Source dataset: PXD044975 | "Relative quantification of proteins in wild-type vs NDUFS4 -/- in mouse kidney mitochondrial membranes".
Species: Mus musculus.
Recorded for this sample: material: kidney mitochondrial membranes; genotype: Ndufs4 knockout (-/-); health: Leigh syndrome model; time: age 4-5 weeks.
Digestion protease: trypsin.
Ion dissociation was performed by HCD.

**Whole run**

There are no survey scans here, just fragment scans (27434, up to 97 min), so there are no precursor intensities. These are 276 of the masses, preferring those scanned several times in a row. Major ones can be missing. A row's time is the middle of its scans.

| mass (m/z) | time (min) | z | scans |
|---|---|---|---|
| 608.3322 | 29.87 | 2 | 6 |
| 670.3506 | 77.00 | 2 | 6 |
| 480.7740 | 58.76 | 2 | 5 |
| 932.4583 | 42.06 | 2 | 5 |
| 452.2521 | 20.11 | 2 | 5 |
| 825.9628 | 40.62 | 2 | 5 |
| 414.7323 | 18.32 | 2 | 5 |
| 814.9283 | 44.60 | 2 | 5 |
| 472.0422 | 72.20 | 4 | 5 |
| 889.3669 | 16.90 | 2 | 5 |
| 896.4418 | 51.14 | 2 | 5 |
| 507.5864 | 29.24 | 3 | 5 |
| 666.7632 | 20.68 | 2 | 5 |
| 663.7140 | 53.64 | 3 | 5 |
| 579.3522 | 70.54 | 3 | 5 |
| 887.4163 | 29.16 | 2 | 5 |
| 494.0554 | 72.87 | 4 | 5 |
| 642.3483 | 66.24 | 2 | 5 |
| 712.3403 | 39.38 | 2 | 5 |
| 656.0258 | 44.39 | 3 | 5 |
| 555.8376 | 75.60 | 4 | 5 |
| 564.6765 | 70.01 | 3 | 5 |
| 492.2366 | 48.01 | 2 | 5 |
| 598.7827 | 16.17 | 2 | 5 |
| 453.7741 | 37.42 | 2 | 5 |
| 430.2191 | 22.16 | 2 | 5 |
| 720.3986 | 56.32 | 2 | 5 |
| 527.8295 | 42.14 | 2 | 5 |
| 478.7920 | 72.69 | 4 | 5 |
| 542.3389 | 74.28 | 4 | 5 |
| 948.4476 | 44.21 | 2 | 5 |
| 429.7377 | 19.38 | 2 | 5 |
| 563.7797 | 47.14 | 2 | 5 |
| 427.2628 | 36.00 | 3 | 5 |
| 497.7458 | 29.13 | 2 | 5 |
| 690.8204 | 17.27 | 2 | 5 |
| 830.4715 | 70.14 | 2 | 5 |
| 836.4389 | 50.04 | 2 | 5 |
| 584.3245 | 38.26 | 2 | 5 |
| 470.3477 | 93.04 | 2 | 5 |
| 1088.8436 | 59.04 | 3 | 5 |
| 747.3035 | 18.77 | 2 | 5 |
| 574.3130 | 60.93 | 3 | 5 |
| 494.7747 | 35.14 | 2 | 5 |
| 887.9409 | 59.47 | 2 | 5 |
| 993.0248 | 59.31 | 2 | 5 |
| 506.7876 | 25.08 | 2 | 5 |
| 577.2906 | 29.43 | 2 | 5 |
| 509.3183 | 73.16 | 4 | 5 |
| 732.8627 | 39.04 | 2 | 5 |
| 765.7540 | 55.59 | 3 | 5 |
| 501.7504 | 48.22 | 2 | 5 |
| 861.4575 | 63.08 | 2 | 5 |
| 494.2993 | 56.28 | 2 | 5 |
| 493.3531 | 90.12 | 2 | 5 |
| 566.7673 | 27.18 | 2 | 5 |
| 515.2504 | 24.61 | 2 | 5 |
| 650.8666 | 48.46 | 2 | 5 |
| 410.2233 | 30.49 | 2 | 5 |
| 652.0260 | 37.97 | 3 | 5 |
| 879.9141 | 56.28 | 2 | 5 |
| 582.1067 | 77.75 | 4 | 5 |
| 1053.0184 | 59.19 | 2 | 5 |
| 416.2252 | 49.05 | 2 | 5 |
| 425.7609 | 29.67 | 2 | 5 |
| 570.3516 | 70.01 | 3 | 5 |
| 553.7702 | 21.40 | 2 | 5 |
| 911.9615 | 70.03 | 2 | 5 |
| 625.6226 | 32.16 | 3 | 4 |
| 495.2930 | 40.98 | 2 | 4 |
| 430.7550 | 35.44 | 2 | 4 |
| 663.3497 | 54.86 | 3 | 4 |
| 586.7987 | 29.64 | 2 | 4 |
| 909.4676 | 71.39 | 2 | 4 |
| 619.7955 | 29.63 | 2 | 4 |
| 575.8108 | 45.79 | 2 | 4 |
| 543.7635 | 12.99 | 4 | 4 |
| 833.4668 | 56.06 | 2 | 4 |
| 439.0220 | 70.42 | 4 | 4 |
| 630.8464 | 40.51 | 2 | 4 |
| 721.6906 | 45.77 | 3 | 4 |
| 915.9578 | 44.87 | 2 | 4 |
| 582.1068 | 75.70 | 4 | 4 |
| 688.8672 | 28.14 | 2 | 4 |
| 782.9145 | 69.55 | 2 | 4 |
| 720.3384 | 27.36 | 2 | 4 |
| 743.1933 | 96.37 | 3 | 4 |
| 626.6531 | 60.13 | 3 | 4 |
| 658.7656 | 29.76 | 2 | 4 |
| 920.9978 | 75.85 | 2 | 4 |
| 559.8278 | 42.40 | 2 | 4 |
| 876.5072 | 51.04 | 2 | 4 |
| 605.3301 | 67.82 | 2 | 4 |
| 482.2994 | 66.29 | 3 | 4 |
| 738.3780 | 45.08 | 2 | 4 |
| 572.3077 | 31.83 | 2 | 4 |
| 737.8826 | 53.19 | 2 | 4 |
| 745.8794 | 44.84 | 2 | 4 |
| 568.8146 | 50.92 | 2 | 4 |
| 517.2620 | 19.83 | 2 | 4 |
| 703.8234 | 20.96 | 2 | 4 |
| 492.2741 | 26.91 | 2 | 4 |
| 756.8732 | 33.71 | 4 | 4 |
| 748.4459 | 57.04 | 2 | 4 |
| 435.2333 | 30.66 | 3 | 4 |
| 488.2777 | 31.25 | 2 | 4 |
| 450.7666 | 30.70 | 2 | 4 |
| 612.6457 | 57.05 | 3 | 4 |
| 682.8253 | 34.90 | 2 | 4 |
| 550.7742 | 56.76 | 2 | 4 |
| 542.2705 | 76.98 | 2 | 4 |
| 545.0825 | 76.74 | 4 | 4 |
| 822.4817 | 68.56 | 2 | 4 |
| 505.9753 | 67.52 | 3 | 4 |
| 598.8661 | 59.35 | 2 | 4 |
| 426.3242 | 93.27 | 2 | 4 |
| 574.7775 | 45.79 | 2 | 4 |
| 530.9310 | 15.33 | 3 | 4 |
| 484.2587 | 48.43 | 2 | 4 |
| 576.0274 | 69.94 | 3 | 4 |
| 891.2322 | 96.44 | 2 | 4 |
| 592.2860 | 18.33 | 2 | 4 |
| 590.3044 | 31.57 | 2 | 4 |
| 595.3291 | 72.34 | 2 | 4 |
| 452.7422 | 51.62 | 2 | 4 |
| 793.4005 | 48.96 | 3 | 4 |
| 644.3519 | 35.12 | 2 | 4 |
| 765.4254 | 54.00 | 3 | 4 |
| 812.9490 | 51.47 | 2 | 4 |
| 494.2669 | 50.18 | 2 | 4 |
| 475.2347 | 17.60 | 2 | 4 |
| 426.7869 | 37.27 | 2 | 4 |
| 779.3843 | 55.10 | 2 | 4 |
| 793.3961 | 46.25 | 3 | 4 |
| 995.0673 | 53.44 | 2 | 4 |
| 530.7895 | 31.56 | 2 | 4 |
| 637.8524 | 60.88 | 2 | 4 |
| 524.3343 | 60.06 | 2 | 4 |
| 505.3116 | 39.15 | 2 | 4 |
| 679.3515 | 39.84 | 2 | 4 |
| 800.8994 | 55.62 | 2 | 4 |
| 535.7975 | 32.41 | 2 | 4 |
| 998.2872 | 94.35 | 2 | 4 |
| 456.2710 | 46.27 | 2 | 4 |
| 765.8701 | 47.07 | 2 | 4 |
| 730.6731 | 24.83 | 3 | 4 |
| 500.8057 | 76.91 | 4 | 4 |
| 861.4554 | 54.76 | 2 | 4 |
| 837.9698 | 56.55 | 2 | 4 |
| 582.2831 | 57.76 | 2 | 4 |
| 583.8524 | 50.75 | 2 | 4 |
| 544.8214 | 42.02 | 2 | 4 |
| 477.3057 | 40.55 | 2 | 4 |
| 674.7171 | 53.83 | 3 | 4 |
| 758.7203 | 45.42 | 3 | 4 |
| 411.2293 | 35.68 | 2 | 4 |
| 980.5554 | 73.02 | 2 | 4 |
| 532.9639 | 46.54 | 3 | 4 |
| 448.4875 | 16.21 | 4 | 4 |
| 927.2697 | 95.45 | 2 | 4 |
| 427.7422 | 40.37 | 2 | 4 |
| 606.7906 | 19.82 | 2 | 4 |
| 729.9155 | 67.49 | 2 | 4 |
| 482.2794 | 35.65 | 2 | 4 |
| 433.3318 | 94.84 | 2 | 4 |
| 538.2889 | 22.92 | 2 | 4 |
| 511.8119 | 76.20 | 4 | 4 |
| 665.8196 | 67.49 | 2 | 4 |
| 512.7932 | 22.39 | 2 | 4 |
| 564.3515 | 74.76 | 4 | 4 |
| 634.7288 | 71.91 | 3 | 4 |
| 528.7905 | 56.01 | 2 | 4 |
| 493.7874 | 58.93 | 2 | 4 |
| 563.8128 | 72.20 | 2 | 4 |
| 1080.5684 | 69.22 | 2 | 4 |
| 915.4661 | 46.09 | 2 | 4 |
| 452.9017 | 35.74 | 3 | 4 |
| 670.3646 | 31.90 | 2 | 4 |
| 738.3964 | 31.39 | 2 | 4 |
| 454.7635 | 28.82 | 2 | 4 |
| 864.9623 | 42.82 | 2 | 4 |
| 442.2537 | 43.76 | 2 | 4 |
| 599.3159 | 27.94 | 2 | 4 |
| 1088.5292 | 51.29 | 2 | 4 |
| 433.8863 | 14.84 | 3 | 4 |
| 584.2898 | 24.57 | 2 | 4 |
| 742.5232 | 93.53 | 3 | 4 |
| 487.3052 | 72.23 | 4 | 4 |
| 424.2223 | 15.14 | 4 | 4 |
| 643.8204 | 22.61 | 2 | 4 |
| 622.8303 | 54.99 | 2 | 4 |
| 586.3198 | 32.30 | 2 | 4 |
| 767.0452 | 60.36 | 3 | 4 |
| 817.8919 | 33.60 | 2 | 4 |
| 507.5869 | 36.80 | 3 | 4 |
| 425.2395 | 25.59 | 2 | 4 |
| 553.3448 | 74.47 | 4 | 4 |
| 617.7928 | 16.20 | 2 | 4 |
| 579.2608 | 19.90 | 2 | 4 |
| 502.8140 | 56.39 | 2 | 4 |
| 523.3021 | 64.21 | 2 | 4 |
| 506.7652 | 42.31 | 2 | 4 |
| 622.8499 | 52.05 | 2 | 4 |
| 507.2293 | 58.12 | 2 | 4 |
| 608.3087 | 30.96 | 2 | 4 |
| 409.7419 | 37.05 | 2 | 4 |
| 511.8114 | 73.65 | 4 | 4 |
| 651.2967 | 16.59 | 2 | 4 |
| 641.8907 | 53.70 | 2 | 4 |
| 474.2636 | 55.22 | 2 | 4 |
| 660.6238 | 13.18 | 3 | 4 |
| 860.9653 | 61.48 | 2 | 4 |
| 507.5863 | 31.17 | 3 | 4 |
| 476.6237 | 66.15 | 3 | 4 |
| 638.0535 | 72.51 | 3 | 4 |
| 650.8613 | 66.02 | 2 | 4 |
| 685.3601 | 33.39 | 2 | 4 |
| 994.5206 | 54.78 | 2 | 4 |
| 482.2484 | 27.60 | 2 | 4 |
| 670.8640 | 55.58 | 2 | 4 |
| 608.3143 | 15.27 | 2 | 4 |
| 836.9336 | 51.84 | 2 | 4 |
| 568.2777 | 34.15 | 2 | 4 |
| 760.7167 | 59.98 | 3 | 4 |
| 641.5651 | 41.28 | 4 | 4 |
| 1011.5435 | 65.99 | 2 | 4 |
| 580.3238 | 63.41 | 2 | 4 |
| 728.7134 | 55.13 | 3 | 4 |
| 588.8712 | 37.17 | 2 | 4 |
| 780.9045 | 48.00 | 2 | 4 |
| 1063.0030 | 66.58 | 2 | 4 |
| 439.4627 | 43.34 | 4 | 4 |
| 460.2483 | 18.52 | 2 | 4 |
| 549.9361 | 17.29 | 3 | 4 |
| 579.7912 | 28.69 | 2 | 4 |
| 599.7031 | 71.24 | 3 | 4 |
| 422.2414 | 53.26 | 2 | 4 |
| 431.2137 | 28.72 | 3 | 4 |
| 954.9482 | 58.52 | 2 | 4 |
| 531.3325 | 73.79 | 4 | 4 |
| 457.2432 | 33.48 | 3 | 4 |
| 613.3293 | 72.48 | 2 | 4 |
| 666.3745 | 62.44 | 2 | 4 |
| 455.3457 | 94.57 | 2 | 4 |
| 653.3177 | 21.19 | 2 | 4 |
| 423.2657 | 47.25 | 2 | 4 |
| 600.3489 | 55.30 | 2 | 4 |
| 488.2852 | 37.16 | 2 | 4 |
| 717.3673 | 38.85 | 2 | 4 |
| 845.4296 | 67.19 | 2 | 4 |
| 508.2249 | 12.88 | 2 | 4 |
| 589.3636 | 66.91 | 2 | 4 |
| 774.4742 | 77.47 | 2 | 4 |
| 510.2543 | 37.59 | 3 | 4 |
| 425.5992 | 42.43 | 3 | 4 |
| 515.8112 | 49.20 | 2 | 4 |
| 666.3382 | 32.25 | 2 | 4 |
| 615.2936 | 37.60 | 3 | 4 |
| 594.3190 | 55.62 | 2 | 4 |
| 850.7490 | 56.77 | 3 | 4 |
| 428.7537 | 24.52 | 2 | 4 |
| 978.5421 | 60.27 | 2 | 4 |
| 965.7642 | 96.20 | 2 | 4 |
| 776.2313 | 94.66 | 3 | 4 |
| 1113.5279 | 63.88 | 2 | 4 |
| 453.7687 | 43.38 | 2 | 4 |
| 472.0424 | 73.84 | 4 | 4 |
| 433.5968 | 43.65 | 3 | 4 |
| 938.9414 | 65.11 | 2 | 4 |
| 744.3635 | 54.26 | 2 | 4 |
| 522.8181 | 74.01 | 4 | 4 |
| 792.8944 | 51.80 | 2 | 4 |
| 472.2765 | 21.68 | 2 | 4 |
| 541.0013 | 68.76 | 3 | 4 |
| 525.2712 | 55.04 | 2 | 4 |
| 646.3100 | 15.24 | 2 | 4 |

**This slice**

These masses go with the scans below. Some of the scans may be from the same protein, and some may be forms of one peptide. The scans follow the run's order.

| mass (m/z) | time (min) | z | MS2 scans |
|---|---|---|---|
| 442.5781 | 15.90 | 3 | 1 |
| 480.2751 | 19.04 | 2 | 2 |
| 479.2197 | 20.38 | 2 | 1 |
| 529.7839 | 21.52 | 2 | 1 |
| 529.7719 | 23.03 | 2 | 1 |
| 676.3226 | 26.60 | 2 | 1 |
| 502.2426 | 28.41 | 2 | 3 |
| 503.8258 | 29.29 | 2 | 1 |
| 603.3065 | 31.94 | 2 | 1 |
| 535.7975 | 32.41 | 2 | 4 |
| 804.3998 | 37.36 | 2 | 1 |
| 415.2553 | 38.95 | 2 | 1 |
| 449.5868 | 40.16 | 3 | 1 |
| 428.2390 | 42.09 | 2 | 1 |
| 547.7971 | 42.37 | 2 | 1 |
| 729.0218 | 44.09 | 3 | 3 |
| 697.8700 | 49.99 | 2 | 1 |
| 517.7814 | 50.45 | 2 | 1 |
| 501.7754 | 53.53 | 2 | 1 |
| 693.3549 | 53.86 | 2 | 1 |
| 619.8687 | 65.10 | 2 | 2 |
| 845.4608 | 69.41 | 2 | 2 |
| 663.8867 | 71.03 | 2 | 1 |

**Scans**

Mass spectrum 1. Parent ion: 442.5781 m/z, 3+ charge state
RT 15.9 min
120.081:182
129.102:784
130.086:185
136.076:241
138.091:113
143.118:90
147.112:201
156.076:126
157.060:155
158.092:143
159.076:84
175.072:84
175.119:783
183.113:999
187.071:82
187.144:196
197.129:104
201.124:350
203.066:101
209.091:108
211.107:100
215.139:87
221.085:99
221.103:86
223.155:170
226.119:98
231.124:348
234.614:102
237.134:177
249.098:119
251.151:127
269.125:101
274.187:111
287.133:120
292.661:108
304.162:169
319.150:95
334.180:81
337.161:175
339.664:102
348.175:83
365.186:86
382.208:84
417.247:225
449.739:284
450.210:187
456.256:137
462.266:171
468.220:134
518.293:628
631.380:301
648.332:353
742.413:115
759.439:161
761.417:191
Ranked matches:
* SDKHVQITIER (confidence 0.99)
Annotated peaks:
y(1)-NH3	158.092
a(2)	175.072
y(1)	175.119
b(2)	203.066
b(4)^2+	234.614
y(2)-NH3	287.133
y(2)	304.162
b(6)-NH3^2+	339.664
b(6)^2+	348.175
y(3)	417.247
b(4)-H2O	450.210
b(4)	468.220
y(4)	518.293
y(5)	631.380
y(6)-NH3	742.413
y(6)	759.439

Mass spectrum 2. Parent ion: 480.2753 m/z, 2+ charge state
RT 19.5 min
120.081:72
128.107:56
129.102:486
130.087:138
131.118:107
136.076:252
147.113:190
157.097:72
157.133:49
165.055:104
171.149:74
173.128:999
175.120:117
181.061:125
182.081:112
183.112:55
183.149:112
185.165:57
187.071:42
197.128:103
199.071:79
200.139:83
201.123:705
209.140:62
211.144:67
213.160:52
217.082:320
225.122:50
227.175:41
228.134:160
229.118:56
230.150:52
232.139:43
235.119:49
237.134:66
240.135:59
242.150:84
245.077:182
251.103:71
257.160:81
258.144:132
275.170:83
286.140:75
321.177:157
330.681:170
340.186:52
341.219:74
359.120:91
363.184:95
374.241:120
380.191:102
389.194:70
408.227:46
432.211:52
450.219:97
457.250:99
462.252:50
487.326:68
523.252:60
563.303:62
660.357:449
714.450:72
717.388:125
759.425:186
Ranked matches:
* TVVPLESSK (confidence 0.99)
Annotated peaks:
y(1)-H2O	129.102
y(1)-NH3	130.087
y(1)	147.113
a(2)	173.128
b(2)-H2O	183.112
b(2)	201.123
y(3)	321.177
y(6)^2+	330.681
int(PLE)	340.186
y(4)-H2O	432.211
y(4)	450.219
y(5)	563.303
y(6)	660.357
y(7)	759.425

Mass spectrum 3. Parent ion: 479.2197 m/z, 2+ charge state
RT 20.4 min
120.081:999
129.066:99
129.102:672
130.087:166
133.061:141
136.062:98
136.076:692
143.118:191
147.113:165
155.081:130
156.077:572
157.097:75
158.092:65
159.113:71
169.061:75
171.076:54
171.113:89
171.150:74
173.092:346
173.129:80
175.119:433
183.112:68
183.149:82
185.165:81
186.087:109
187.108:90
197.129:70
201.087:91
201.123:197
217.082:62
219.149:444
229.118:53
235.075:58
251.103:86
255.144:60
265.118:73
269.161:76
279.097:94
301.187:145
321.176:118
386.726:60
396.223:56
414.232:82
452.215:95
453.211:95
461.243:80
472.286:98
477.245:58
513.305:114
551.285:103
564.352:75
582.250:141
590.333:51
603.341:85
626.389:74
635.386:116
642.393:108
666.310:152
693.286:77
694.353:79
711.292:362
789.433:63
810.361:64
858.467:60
Ranked matches:
* GAYDVMSSK (confidence 0.90)
Annotated peaks:
b(2)	129.066
y(1)-H2O	129.102
y(1)-NH3	130.087
immonium Y	136.076
y(1)	147.113
y(3)	321.176
y(4)	452.215
y(5)	551.285
y(6)	666.310
Further peaks fit a co-eluting peptide: FVEEYDR (2+, m/z 479.22): y(1) 175.119, y(3) 453.211, y(4) 582.250, y(5) 711.292, y(6) 810.361

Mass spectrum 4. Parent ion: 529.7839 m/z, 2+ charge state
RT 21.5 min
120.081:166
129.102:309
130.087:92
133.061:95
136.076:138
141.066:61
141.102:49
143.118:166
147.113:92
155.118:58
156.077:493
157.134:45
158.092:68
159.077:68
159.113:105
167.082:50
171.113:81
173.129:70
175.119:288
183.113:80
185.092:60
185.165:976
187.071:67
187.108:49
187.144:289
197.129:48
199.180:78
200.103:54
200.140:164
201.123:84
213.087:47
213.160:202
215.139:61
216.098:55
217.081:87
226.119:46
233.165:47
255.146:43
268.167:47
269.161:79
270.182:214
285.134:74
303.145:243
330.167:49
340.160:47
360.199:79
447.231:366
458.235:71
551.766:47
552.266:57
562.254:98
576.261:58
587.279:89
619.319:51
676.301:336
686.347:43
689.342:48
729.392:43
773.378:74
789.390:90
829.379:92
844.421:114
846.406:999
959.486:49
Ranked matches:
* VIGLNDSGGAR (confidence 0.99)
Annotated peaks:
int(IG-CO)	143.118
y(1)-NH3	158.092
int(IG)	171.113
y(1)	175.119
a(2)	185.165
b(2)	213.160
b(3)	270.182
y(4)	360.199
y(5)	447.231
y(6)	562.254
y(7)	676.301
y(8)	789.390
y(9)-NH3	829.379
y(9)	846.406
y(10)	959.486

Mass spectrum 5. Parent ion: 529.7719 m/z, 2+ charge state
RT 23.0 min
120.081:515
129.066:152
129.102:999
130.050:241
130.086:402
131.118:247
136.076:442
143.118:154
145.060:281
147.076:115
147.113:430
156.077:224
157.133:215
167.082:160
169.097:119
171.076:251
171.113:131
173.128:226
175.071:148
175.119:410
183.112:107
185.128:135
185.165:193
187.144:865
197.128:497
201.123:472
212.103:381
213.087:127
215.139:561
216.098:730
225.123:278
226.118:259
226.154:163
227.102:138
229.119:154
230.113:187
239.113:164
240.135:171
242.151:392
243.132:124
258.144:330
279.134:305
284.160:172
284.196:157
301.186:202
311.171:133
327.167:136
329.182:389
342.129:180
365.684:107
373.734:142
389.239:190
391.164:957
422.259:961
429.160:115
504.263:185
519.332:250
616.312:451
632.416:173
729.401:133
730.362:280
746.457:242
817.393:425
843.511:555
Ranked matches:
* IQSPEDLEK (confidence 0.98)
Annotated peaks:
y(1)-H2O	129.102
y(1)-NH3	130.086
y(1)	147.113
b(2)-NH3	225.123
b(2)	242.151
y(2)-H2O	258.144
a(3)	301.186
b(3)-H2O	311.171
b(3)	329.182
y(6)^2+	365.684
y(3)	389.239
y(4)	504.263
y(6)	730.362
y(7)	817.393

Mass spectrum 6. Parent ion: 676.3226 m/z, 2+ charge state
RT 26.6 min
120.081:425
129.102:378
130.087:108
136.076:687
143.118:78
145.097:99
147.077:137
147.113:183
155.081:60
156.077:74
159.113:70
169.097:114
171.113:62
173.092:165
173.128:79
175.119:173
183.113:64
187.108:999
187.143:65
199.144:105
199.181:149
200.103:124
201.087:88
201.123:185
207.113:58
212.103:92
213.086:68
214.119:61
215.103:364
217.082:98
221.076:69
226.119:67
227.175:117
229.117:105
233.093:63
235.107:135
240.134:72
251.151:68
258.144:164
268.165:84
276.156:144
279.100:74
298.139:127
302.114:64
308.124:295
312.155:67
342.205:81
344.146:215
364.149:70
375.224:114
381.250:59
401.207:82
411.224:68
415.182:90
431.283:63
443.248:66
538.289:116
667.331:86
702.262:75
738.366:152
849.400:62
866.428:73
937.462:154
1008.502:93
Ranked matches:
* DVEAAQAEYVEK (confidence 0.99)
Annotated peaks:
y(1)-H2O	129.102
y(1)-NH3	130.087
immonium Y	136.076
y(1)	147.113
int(EA-CO)	173.092
a(2)	187.108
int(AQ)	200.103
int(EA)	201.087
int(VE-CO)	201.123
b(2)	215.103
int(VE)	229.117
y(2)-H2O	258.144
y(2)	276.156
b(3)	344.146
int(AEY)	364.149
y(3)	375.224
b(4)	415.182
y(4)	538.289
y(5)	667.331
y(6)	738.366
y(7)-NH3	849.400
y(7)	866.428
y(8)	937.462
y(9)	1008.502

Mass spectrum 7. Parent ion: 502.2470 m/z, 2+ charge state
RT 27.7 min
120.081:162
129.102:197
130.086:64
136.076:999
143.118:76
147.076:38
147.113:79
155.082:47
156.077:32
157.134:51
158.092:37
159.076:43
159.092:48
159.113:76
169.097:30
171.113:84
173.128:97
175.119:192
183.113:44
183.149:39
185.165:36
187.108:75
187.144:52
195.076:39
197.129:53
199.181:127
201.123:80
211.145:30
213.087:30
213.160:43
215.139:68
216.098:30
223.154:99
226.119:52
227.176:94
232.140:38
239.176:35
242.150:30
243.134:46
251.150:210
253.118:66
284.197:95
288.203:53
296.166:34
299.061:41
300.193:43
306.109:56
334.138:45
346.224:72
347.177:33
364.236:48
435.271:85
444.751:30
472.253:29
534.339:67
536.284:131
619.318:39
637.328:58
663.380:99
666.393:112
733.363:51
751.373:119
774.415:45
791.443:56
Ranked matches:
* HLLGDTNYA (confidence 0.98)
Annotated peaks:
immonium Y	136.076
a(2)	223.154
b(2)	251.150
y(2)	253.118
int(LLG)	284.197
b(3)-H2O	346.224
b(3)	364.236
b(5)	536.284
b(6)-H2O	619.318
b(6)	637.328
b(7)-H2O	733.363
b(7)	751.373

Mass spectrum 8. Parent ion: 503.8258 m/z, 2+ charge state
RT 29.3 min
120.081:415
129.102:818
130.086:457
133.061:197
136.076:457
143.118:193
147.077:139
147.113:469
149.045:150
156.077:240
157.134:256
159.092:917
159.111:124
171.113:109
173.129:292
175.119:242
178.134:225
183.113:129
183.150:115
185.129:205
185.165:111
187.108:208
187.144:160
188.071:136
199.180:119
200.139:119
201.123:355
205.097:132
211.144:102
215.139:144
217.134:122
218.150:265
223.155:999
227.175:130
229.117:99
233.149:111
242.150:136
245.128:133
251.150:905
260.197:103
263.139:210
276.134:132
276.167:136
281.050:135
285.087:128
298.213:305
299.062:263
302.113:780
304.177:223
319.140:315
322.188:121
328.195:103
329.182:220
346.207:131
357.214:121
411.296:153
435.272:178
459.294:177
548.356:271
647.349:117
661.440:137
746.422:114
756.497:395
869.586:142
Ranked matches:
* HLALLLQAK (confidence 0.99)
Annotated peaks:
y(1)-H2O	129.102
y(1)-NH3	130.086
y(1)	147.113
y(2)-H2O	200.139
y(2)-NH3	201.123
y(2)	218.150
a(2)	223.155
b(2)	251.150
int(LAL)	298.213
b(3)-H2O	304.177
b(3)	322.188
y(3)-NH3	329.182
y(3)	346.207
int(LALL)	411.296
b(4)	435.272
y(4)	459.294
b(5)	548.356
b(6)	661.440
y(7)	756.497
y(8)	869.586

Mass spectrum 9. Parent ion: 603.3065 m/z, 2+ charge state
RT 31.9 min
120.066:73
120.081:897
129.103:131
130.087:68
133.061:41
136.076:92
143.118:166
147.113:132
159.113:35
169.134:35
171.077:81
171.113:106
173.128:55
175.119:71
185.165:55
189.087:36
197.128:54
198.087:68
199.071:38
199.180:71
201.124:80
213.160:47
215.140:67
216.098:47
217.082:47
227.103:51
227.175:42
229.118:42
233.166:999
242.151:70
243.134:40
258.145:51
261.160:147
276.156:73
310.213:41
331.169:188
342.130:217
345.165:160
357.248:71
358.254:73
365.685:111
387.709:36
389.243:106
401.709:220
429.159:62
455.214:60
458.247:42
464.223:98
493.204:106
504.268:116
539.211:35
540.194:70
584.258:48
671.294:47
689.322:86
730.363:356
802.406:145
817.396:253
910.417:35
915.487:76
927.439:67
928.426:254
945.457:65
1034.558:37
Compared with scan 5, the neutral mass is about 147.07 Da heavier. The peaks in common include scan 5's y(1), y(3), y(4), y(6), y(6)^2+ and y(7).
Ranked matches:
* FIQSPEDLEK (confidence 0.99)
Annotated peaks:
immonium F	120.081
y(1)-H2O	129.103
y(1)-NH3	130.087
y(1)	147.113
int(QS-H2O)	198.087
int(DL-CO)	201.124
int(LE-CO)	215.140
int(QS)	216.098
int(PE)	227.103
int(DL)	229.118
a(2)	233.166
int(IQ)	242.151
int(LE)	243.134
y(2)-H2O	258.145
b(2)	261.160
y(2)	276.156
int(PED)	342.130
y(6)^2+	365.685
y(3)	389.243
int(SPED)	429.159
int(PEDL)	455.214
y(8)-H2O^2+	464.223
y(4)	504.268
int(PEDLE)	584.258
y(6)	730.363
y(7)	817.396
y(8)-H2O	927.439
y(8)-NH3	928.426
y(8)	945.457

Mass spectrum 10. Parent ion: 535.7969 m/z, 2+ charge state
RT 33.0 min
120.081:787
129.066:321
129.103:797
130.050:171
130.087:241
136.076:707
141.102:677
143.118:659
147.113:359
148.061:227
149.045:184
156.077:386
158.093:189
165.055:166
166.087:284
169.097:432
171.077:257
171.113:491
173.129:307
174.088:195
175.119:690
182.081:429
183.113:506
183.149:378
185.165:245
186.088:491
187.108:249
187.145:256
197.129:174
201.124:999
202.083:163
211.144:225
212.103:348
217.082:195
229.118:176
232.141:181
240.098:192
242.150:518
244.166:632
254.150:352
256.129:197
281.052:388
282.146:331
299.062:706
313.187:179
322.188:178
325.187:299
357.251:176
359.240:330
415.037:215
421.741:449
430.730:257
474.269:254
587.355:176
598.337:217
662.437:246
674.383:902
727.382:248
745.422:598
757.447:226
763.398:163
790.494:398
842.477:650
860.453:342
Ranked matches:
* EVPASIDALR (confidence 0.99)
Annotated peaks:
y(1)-NH3	158.093
y(1)	175.119
a(2)	201.124
b(2)	229.118
int(PAS)	256.129
y(3)	359.240
y(8)^2+	421.741
y(4)	474.269
y(5)	587.355
y(6)	674.383
y(7)	745.422
y(8)	842.477

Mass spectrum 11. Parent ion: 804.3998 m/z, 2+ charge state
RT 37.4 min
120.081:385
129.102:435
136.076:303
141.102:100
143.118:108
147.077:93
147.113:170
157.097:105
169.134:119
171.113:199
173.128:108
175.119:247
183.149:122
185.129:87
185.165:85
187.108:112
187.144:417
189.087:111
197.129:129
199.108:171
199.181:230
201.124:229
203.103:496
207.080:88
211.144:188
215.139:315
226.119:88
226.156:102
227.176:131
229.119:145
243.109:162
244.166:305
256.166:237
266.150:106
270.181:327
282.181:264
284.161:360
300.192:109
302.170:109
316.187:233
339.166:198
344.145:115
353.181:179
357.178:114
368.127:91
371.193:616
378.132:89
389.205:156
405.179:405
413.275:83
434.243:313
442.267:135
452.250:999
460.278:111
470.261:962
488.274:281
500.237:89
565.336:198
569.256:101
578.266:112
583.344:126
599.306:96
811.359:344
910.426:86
Ranked matches:
* VGVVDEVVPEDQVHS (confidence 0.95)
Annotated peaks:
a(2)	129.102
b(2)	157.097
y(2)	243.109
b(3)	256.166
int(VDE)	344.145
int(GVVD)	371.193
a(5)	442.267
b(5)-H2O	452.250
b(5)	470.261
int(PEDQV)	569.256
b(6)	599.306
y(7)	811.359
y(8)	910.426

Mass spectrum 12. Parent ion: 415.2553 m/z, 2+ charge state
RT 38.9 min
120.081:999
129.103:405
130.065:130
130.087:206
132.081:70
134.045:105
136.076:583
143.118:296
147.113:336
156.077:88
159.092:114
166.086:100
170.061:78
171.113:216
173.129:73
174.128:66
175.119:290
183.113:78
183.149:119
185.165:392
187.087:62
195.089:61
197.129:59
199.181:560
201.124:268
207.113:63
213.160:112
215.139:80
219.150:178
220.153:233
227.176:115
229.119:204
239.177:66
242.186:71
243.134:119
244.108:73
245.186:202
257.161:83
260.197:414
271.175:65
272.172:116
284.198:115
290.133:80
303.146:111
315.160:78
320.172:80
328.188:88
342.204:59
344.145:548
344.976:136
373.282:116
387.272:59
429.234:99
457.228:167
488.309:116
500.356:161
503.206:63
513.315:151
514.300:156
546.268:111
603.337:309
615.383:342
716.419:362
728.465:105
Ranked matches:
* DLLDIIK (confidence 0.40)
* EVLDILK (confidence 0.25)
* none of these (confidence 0.35)
The evidence is split between these peptides.
Annotated peaks for the first candidate:
y(1)-H2O	129.103
y(1)-NH3	130.087
y(1)	147.113
a(2)	201.124
b(2)	229.119
y(2)-H2O	242.186
y(2)	260.197
b(3)	342.204
y(3)	373.282
a(4)	429.234
b(4)	457.228
y(4)	488.309

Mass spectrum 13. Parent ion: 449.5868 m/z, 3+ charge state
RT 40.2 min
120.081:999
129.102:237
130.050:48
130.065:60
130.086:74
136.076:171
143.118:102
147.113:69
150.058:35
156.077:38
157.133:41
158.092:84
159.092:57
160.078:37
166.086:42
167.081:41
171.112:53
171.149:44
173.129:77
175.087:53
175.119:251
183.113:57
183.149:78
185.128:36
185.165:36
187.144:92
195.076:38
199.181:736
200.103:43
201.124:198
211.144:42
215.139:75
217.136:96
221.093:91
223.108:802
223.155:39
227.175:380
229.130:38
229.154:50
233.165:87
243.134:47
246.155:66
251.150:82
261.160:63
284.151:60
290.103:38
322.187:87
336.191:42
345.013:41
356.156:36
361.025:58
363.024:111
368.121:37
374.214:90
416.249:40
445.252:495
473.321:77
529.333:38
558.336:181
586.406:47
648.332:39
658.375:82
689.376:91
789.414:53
Ranked matches:
* KTSVLEMIAQAR (confidence 0.99)
Annotated peaks:
y(1)-NH3	158.092
b(3)^2+	159.092
y(1)	175.119
y(2)-NH3	229.130
y(2)	246.155
y(3)	374.214
b(4)	416.249
y(4)	445.252
b(5)	529.333
y(5)	558.336
b(6)	658.375
y(6)	689.376
b(7)	789.414

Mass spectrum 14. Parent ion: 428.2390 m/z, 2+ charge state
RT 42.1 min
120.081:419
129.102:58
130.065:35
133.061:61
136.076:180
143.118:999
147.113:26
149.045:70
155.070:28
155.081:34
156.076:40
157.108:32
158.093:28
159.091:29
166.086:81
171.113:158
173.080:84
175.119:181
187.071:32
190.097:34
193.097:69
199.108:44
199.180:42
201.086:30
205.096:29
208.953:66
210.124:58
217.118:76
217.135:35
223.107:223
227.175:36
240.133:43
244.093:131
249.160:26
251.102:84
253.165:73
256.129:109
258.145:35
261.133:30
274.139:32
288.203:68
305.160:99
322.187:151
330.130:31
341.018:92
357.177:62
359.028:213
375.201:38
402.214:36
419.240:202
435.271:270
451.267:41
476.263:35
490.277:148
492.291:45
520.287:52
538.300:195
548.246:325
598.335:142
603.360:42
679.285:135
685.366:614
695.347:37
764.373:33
Ranked matches:
* GLSYLFR (confidence 0.99)
Annotated peaks:
immonium F	120.081
immonium Y	136.076
a(2)	143.118
y(1)-H2O	157.108
y(1)-NH3	158.093
b(2)	171.113
y(1)	175.119
int(SY-CO)	223.107
b(3)-H2O	240.133
int(SY)	251.102
b(3)	258.145
y(2)-NH3	305.160
y(2)	322.187
y(3)	435.271
y(4)	598.335
y(5)	685.366

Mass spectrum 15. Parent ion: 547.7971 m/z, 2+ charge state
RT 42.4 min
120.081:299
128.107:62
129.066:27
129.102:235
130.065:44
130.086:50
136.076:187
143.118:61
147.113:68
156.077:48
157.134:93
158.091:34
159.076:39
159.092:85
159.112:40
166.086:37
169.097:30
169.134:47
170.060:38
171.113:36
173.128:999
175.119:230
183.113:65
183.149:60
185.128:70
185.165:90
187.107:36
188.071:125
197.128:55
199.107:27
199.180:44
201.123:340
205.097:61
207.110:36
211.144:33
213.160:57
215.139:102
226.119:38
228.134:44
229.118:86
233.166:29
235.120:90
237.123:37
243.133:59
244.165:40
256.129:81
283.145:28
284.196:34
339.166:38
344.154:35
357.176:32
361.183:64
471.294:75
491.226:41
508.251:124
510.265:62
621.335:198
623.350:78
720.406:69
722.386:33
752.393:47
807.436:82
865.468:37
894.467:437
Ranked matches:
* SISSVIFGER (confidence 0.99)
Annotated peaks:
immonium F	120.081
y(1)-NH3	158.091
int(SV-CO)	159.112
int(SV-H2O)	169.097
a(2)	173.128
y(1)	175.119
b(2)-H2O	183.113
int(VI-CO)	185.165
int(SV)	187.107
b(2)	201.123
int(FG)	205.097
int(VI)	213.160
y(3)-NH3	344.154
b(4)-H2O	357.176
y(3)	361.183
y(4)-NH3	491.226
y(4)	508.251
y(5)	621.335
y(6)	720.406
y(7)	807.436
y(8)	894.467

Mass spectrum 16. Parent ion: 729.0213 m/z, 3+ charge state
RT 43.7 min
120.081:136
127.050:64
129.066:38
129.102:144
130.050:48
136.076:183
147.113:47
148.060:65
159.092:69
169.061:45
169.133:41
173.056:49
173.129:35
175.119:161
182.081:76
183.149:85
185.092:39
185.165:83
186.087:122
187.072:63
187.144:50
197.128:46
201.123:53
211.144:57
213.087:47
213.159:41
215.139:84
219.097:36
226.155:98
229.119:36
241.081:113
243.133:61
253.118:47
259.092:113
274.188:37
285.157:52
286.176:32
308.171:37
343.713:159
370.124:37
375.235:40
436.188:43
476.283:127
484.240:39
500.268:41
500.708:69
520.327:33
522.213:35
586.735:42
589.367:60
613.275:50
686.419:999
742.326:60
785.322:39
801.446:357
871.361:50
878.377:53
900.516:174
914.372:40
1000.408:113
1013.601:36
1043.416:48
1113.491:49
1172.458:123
Ranked matches:
* GDPKEEEEEELVDPLTTVR (confidence 0.99)
Annotated peaks:
b(2)	173.056
int(TV-CO)	173.129
y(1)	175.119
int(PL-CO)	183.149
int(DP-CO)	185.092
int(LV-CO)	185.165
int(LT-CO)	187.144
int(LT-H2O)	197.128
int(TV)	201.123
int(PL)	211.144
int(DP)	213.087
int(LV)	213.159
int(LT)	215.139
int(PK)	226.155
int(EE-H2O)	241.081
int(EL)	243.133
int(EE)	259.092
y(2)	274.188
y(6)^2+	343.713
y(3)	375.235
y(4)	476.283
int(PKEE)	484.240
b(9)^2+	522.213
b(10)^2+	586.735
y(5)	589.367
y(6)	686.419
int(PKEEEE)	742.326
y(7)	801.446
y(8)	900.516
b(8)	914.372
y(9)	1013.601
b(9)	1043.416
b(10)	1172.458

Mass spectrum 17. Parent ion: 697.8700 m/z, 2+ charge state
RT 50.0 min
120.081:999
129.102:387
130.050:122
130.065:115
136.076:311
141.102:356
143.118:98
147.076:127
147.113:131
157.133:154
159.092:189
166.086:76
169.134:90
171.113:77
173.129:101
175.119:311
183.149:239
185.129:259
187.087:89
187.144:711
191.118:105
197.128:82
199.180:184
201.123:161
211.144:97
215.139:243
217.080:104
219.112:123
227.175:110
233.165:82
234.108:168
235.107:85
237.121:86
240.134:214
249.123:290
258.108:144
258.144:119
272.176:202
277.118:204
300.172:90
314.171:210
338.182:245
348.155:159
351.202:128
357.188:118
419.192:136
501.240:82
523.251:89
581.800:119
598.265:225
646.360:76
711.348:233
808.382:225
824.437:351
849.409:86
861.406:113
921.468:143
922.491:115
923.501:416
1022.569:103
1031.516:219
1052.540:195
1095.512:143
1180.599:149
Ranked matches:
* TLQEVLIMEYR (confidence 0.99)
Annotated peaks:
immonium Y	136.076
y(1)	175.119
a(2)	187.144
b(2)-H2O	197.128
b(2)	215.139
y(2)	338.182
y(9)-H2O^2+	581.800
y(4)	598.265
y(5)	711.348
y(6)	824.437
y(7)	923.501
y(8)	1052.540
y(9)	1180.599

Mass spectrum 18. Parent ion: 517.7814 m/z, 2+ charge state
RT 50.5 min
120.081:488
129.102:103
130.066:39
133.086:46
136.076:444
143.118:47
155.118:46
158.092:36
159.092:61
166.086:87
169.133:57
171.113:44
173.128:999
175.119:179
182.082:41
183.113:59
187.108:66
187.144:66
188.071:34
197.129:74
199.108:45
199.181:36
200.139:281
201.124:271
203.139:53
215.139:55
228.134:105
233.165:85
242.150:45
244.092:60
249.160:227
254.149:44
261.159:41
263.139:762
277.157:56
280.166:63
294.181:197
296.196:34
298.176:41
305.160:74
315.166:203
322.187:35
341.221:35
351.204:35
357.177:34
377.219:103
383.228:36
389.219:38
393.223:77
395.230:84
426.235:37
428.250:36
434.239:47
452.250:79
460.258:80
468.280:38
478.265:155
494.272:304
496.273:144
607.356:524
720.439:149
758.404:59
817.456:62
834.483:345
Ranked matches:
* AENILTVM(ox)K (confidence 0.99)
Annotated peaks:
y(1)-H2O	129.102
y(3)	393.223
y(4)	494.272
y(5)	607.356
y(6)	720.439
y(7)-NH3	817.456
y(7)	834.483

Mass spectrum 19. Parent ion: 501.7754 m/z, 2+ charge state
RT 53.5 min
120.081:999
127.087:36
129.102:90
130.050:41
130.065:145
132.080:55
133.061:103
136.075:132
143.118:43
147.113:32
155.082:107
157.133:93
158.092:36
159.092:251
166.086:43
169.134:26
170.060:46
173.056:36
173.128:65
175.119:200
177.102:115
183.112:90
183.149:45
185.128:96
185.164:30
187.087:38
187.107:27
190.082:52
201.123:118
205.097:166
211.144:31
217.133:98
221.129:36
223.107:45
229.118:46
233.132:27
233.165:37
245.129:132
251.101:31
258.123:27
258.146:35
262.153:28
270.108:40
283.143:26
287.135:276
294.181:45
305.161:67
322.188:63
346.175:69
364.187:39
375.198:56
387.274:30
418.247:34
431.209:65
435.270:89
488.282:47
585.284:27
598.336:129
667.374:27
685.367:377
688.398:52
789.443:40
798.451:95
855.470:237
Compared with scan 14, the neutral mass is about 147.07 Da heavier. The peaks in common include scan 14's y(1), y(2), y(3), y(4) and y(5).
Ranked matches:
* FGLSYLFR (confidence 0.99)
Annotated peaks:
immonium F	120.081
immonium Y	136.075
y(1)-NH3	158.092
int(LS-CO)	173.128
y(1)	175.119
a(2)	177.102
int(LS-H2O)	183.112
b(2)-H2O	187.087
int(LS)	201.123
b(2)	205.097
int(SY-CO)	223.107
int(SY)	251.101
int(GLS)	258.146
y(2)-NH3	305.161
y(2)	322.188
int(LSY-H2O)	346.175
int(LSY)	364.187
y(3)-NH3	418.247
y(3)	435.270
y(4)	598.336
y(5)	685.367
y(6)	798.451
y(7)	855.470

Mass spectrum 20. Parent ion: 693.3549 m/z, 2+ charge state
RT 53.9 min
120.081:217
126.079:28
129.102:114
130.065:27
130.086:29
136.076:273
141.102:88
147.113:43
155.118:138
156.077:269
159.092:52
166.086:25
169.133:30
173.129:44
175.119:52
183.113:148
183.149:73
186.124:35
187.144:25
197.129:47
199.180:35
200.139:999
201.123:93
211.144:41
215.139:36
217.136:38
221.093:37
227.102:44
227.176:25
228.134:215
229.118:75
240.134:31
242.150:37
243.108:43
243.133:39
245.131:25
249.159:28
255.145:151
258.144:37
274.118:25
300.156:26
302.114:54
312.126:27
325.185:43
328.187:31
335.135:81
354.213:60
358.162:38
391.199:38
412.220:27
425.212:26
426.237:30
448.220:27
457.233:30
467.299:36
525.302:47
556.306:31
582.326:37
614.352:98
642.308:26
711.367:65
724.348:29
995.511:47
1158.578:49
Ranked matches:
* NIYGNIEDLVVH (confidence 0.99)
Annotated peaks:
immonium Y	136.076
y(1)	156.077
a(2)	200.139
int(DL-CO)	201.123
int(IE-CO)	215.139
int(YG)	221.093
b(2)	228.134
int(DL)	229.118
int(IE)	243.133
y(2)	255.145
int(DLV)	328.187
int(YGN)	335.135
y(3)	354.213
int(IED)	358.162
b(3)	391.199
b(4)	448.220
y(4)	467.299
y(5)	582.326
y(6)	711.367
y(9)	995.511
y(10)	1158.578

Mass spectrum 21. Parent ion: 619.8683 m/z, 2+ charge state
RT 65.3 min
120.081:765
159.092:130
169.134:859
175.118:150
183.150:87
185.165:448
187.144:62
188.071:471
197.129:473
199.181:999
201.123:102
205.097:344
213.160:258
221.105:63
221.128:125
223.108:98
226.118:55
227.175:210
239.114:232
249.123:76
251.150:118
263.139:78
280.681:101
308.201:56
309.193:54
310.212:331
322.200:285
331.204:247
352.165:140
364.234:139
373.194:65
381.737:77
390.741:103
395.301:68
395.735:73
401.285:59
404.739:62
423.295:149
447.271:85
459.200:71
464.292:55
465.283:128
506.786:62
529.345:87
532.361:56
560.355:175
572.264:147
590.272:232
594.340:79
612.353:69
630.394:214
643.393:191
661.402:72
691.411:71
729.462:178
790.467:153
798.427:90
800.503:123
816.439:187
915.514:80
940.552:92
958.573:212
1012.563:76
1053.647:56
Ranked matches:
* LLPVLIHTFW (confidence 0.99)
Annotated peaks:
immonium F	120.081
immonium W	159.092
a(2)	199.181
y(1)	205.097
b(2)	227.175
int(LPV)	310.212
y(2)	352.165
int(LIH)	364.234
a(4)	395.301
b(4)	423.295
int(LIHT)	465.283
y(8)^2+	506.786
int(PVLIH)	560.355
y(4)-H2O	572.264
y(4)	590.272
int(PVLIHT)	661.402
y(6)-H2O	798.427
y(6)	816.439
y(7)	915.514
y(8)	1012.563

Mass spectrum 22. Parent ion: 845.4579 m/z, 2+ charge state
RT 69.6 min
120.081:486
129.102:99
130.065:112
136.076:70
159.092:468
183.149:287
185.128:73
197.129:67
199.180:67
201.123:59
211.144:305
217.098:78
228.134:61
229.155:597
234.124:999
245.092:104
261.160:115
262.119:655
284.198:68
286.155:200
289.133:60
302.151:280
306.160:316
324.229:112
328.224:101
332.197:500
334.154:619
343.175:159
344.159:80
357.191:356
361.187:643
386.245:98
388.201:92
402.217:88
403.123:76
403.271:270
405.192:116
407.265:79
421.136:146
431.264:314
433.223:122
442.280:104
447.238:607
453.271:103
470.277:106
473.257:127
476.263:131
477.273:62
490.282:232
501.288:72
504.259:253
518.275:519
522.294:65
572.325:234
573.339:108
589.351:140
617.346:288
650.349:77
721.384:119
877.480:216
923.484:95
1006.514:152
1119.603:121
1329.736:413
Ranked matches:
* NFVPLLEGVAQDFIK (confidence 0.90)
Annotated peaks:
immonium F	120.081
y(1)-H2O	129.102
int(GVA)	228.134
a(2)	234.124
b(2)-NH3	245.092
b(2)	262.119
int(PLL)	324.229
b(3)-H2O	343.175
b(3)-NH3	344.159
b(3)	361.187
y(7)-NH3^2+	402.217
y(3)	407.265
int(PLLE)	453.271
y(4)	522.294
y(5)	650.349
y(6)	721.384
y(8)	877.480
y(9)	1006.514
y(10)	1119.603
y(12)	1329.736

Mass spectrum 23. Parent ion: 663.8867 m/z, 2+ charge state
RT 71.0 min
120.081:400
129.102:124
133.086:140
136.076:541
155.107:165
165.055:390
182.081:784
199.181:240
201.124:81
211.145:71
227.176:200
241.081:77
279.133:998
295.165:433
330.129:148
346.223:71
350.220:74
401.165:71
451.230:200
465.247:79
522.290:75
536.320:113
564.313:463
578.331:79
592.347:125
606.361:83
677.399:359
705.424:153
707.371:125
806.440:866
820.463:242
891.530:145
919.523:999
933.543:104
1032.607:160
Ranked matches:
* VDIHLLEVLLY (confidence 0.98)
Annotated peaks:
immonium Y	136.076
y(1)	182.081
y(2)	295.165
b(4)	465.247
b(5)	578.331
b(7)	820.463
a(8)	891.530
b(8)	919.523
b(9)	1032.607

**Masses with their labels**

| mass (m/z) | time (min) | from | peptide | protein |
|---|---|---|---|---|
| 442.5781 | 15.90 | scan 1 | SDKHVQITIER | Vwa8 |
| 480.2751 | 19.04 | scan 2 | TVVPLESSK | Pccb |
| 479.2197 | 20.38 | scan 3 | GAYDVMSSK | Pccb |
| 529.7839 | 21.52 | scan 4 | VIGLNDSGGAR | Pccb |
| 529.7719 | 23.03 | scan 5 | IQSPEDLEK | Gsta1 (or a close relative) |
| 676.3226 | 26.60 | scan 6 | DVEAAQAEYVEK | Pccb |
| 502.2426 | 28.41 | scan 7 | HLLGDTNYA | Pccb |
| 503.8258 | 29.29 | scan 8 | HLALLLQAK | Mtx1 |
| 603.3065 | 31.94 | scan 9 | FIQSPEDLEK | Gsta1 (or a close relative) |
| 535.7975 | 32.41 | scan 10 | EVPASIDALR | Hao2 |
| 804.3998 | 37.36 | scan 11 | VGVVDEVVPEDQVHS | Eci1 |
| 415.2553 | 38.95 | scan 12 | DLLDIIK (only a guess) | - |
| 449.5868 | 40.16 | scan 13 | KTSVLEMIAQAR | Opa1 |
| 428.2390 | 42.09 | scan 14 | GLSYLFR | Lrpprc |
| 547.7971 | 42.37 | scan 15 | SISSVIFGER | Cyp11a1 |
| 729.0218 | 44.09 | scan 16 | GDPKEEEEEELVDPLTTVR | Uqcrh |
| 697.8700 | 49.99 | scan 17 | TLQEVLIMEYR | Hibch |
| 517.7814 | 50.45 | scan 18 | AENILTVM(ox)K | Lrpprc |
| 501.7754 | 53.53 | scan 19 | FGLSYLFR | Lrpprc |
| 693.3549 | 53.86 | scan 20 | NIYGNIEDLVVH | Agps |
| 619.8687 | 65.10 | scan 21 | LLPVLIHTFW | Mtx1 |
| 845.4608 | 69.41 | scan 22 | NFVPLLEGVAQDFIK | Cyp11a1 |
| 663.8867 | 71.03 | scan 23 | VDIHLLEVLLY | Gsta1 |

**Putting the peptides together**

- Scans 2, 3, 4, 6 and 7: 5 peptides of Propionyl-CoA carboxylase beta chain, mitochondrial (Pccb, Q99MN9). These scans cover residues 157-167, 306-314, 439-456 and 480-491 of its 541 residues.
- Scans 5, 9 and 23: 3 peptides of Glutathione S-transferase A1 (Gsta1, P13745). These scans cover residues 34-43 and 156-166 of its 223 residues. 2 of the peptides could also come from a close relative.
- Scans 8 and 21: 2 peptides of Metaxin-1 (Mtx1, P47802). These scans cover residues 104-113 and 206-214 of its 317 residues.
- Scans 14, 18 and 19: 3 peptides of Leucine-rich PPR motif-containing protein, mitochondrial (Lrpprc, Q6PB66). These scans cover residues 250-258 and 1214-1221 of its 1392 residues.
- Scans 15 and 22: 2 peptides of Cholesterol side-chain cleavage enzyme, mitochondrial (Cyp11a1, Q9QZ82). These scans cover residues 163-177 and 206-215 of its 526 residues.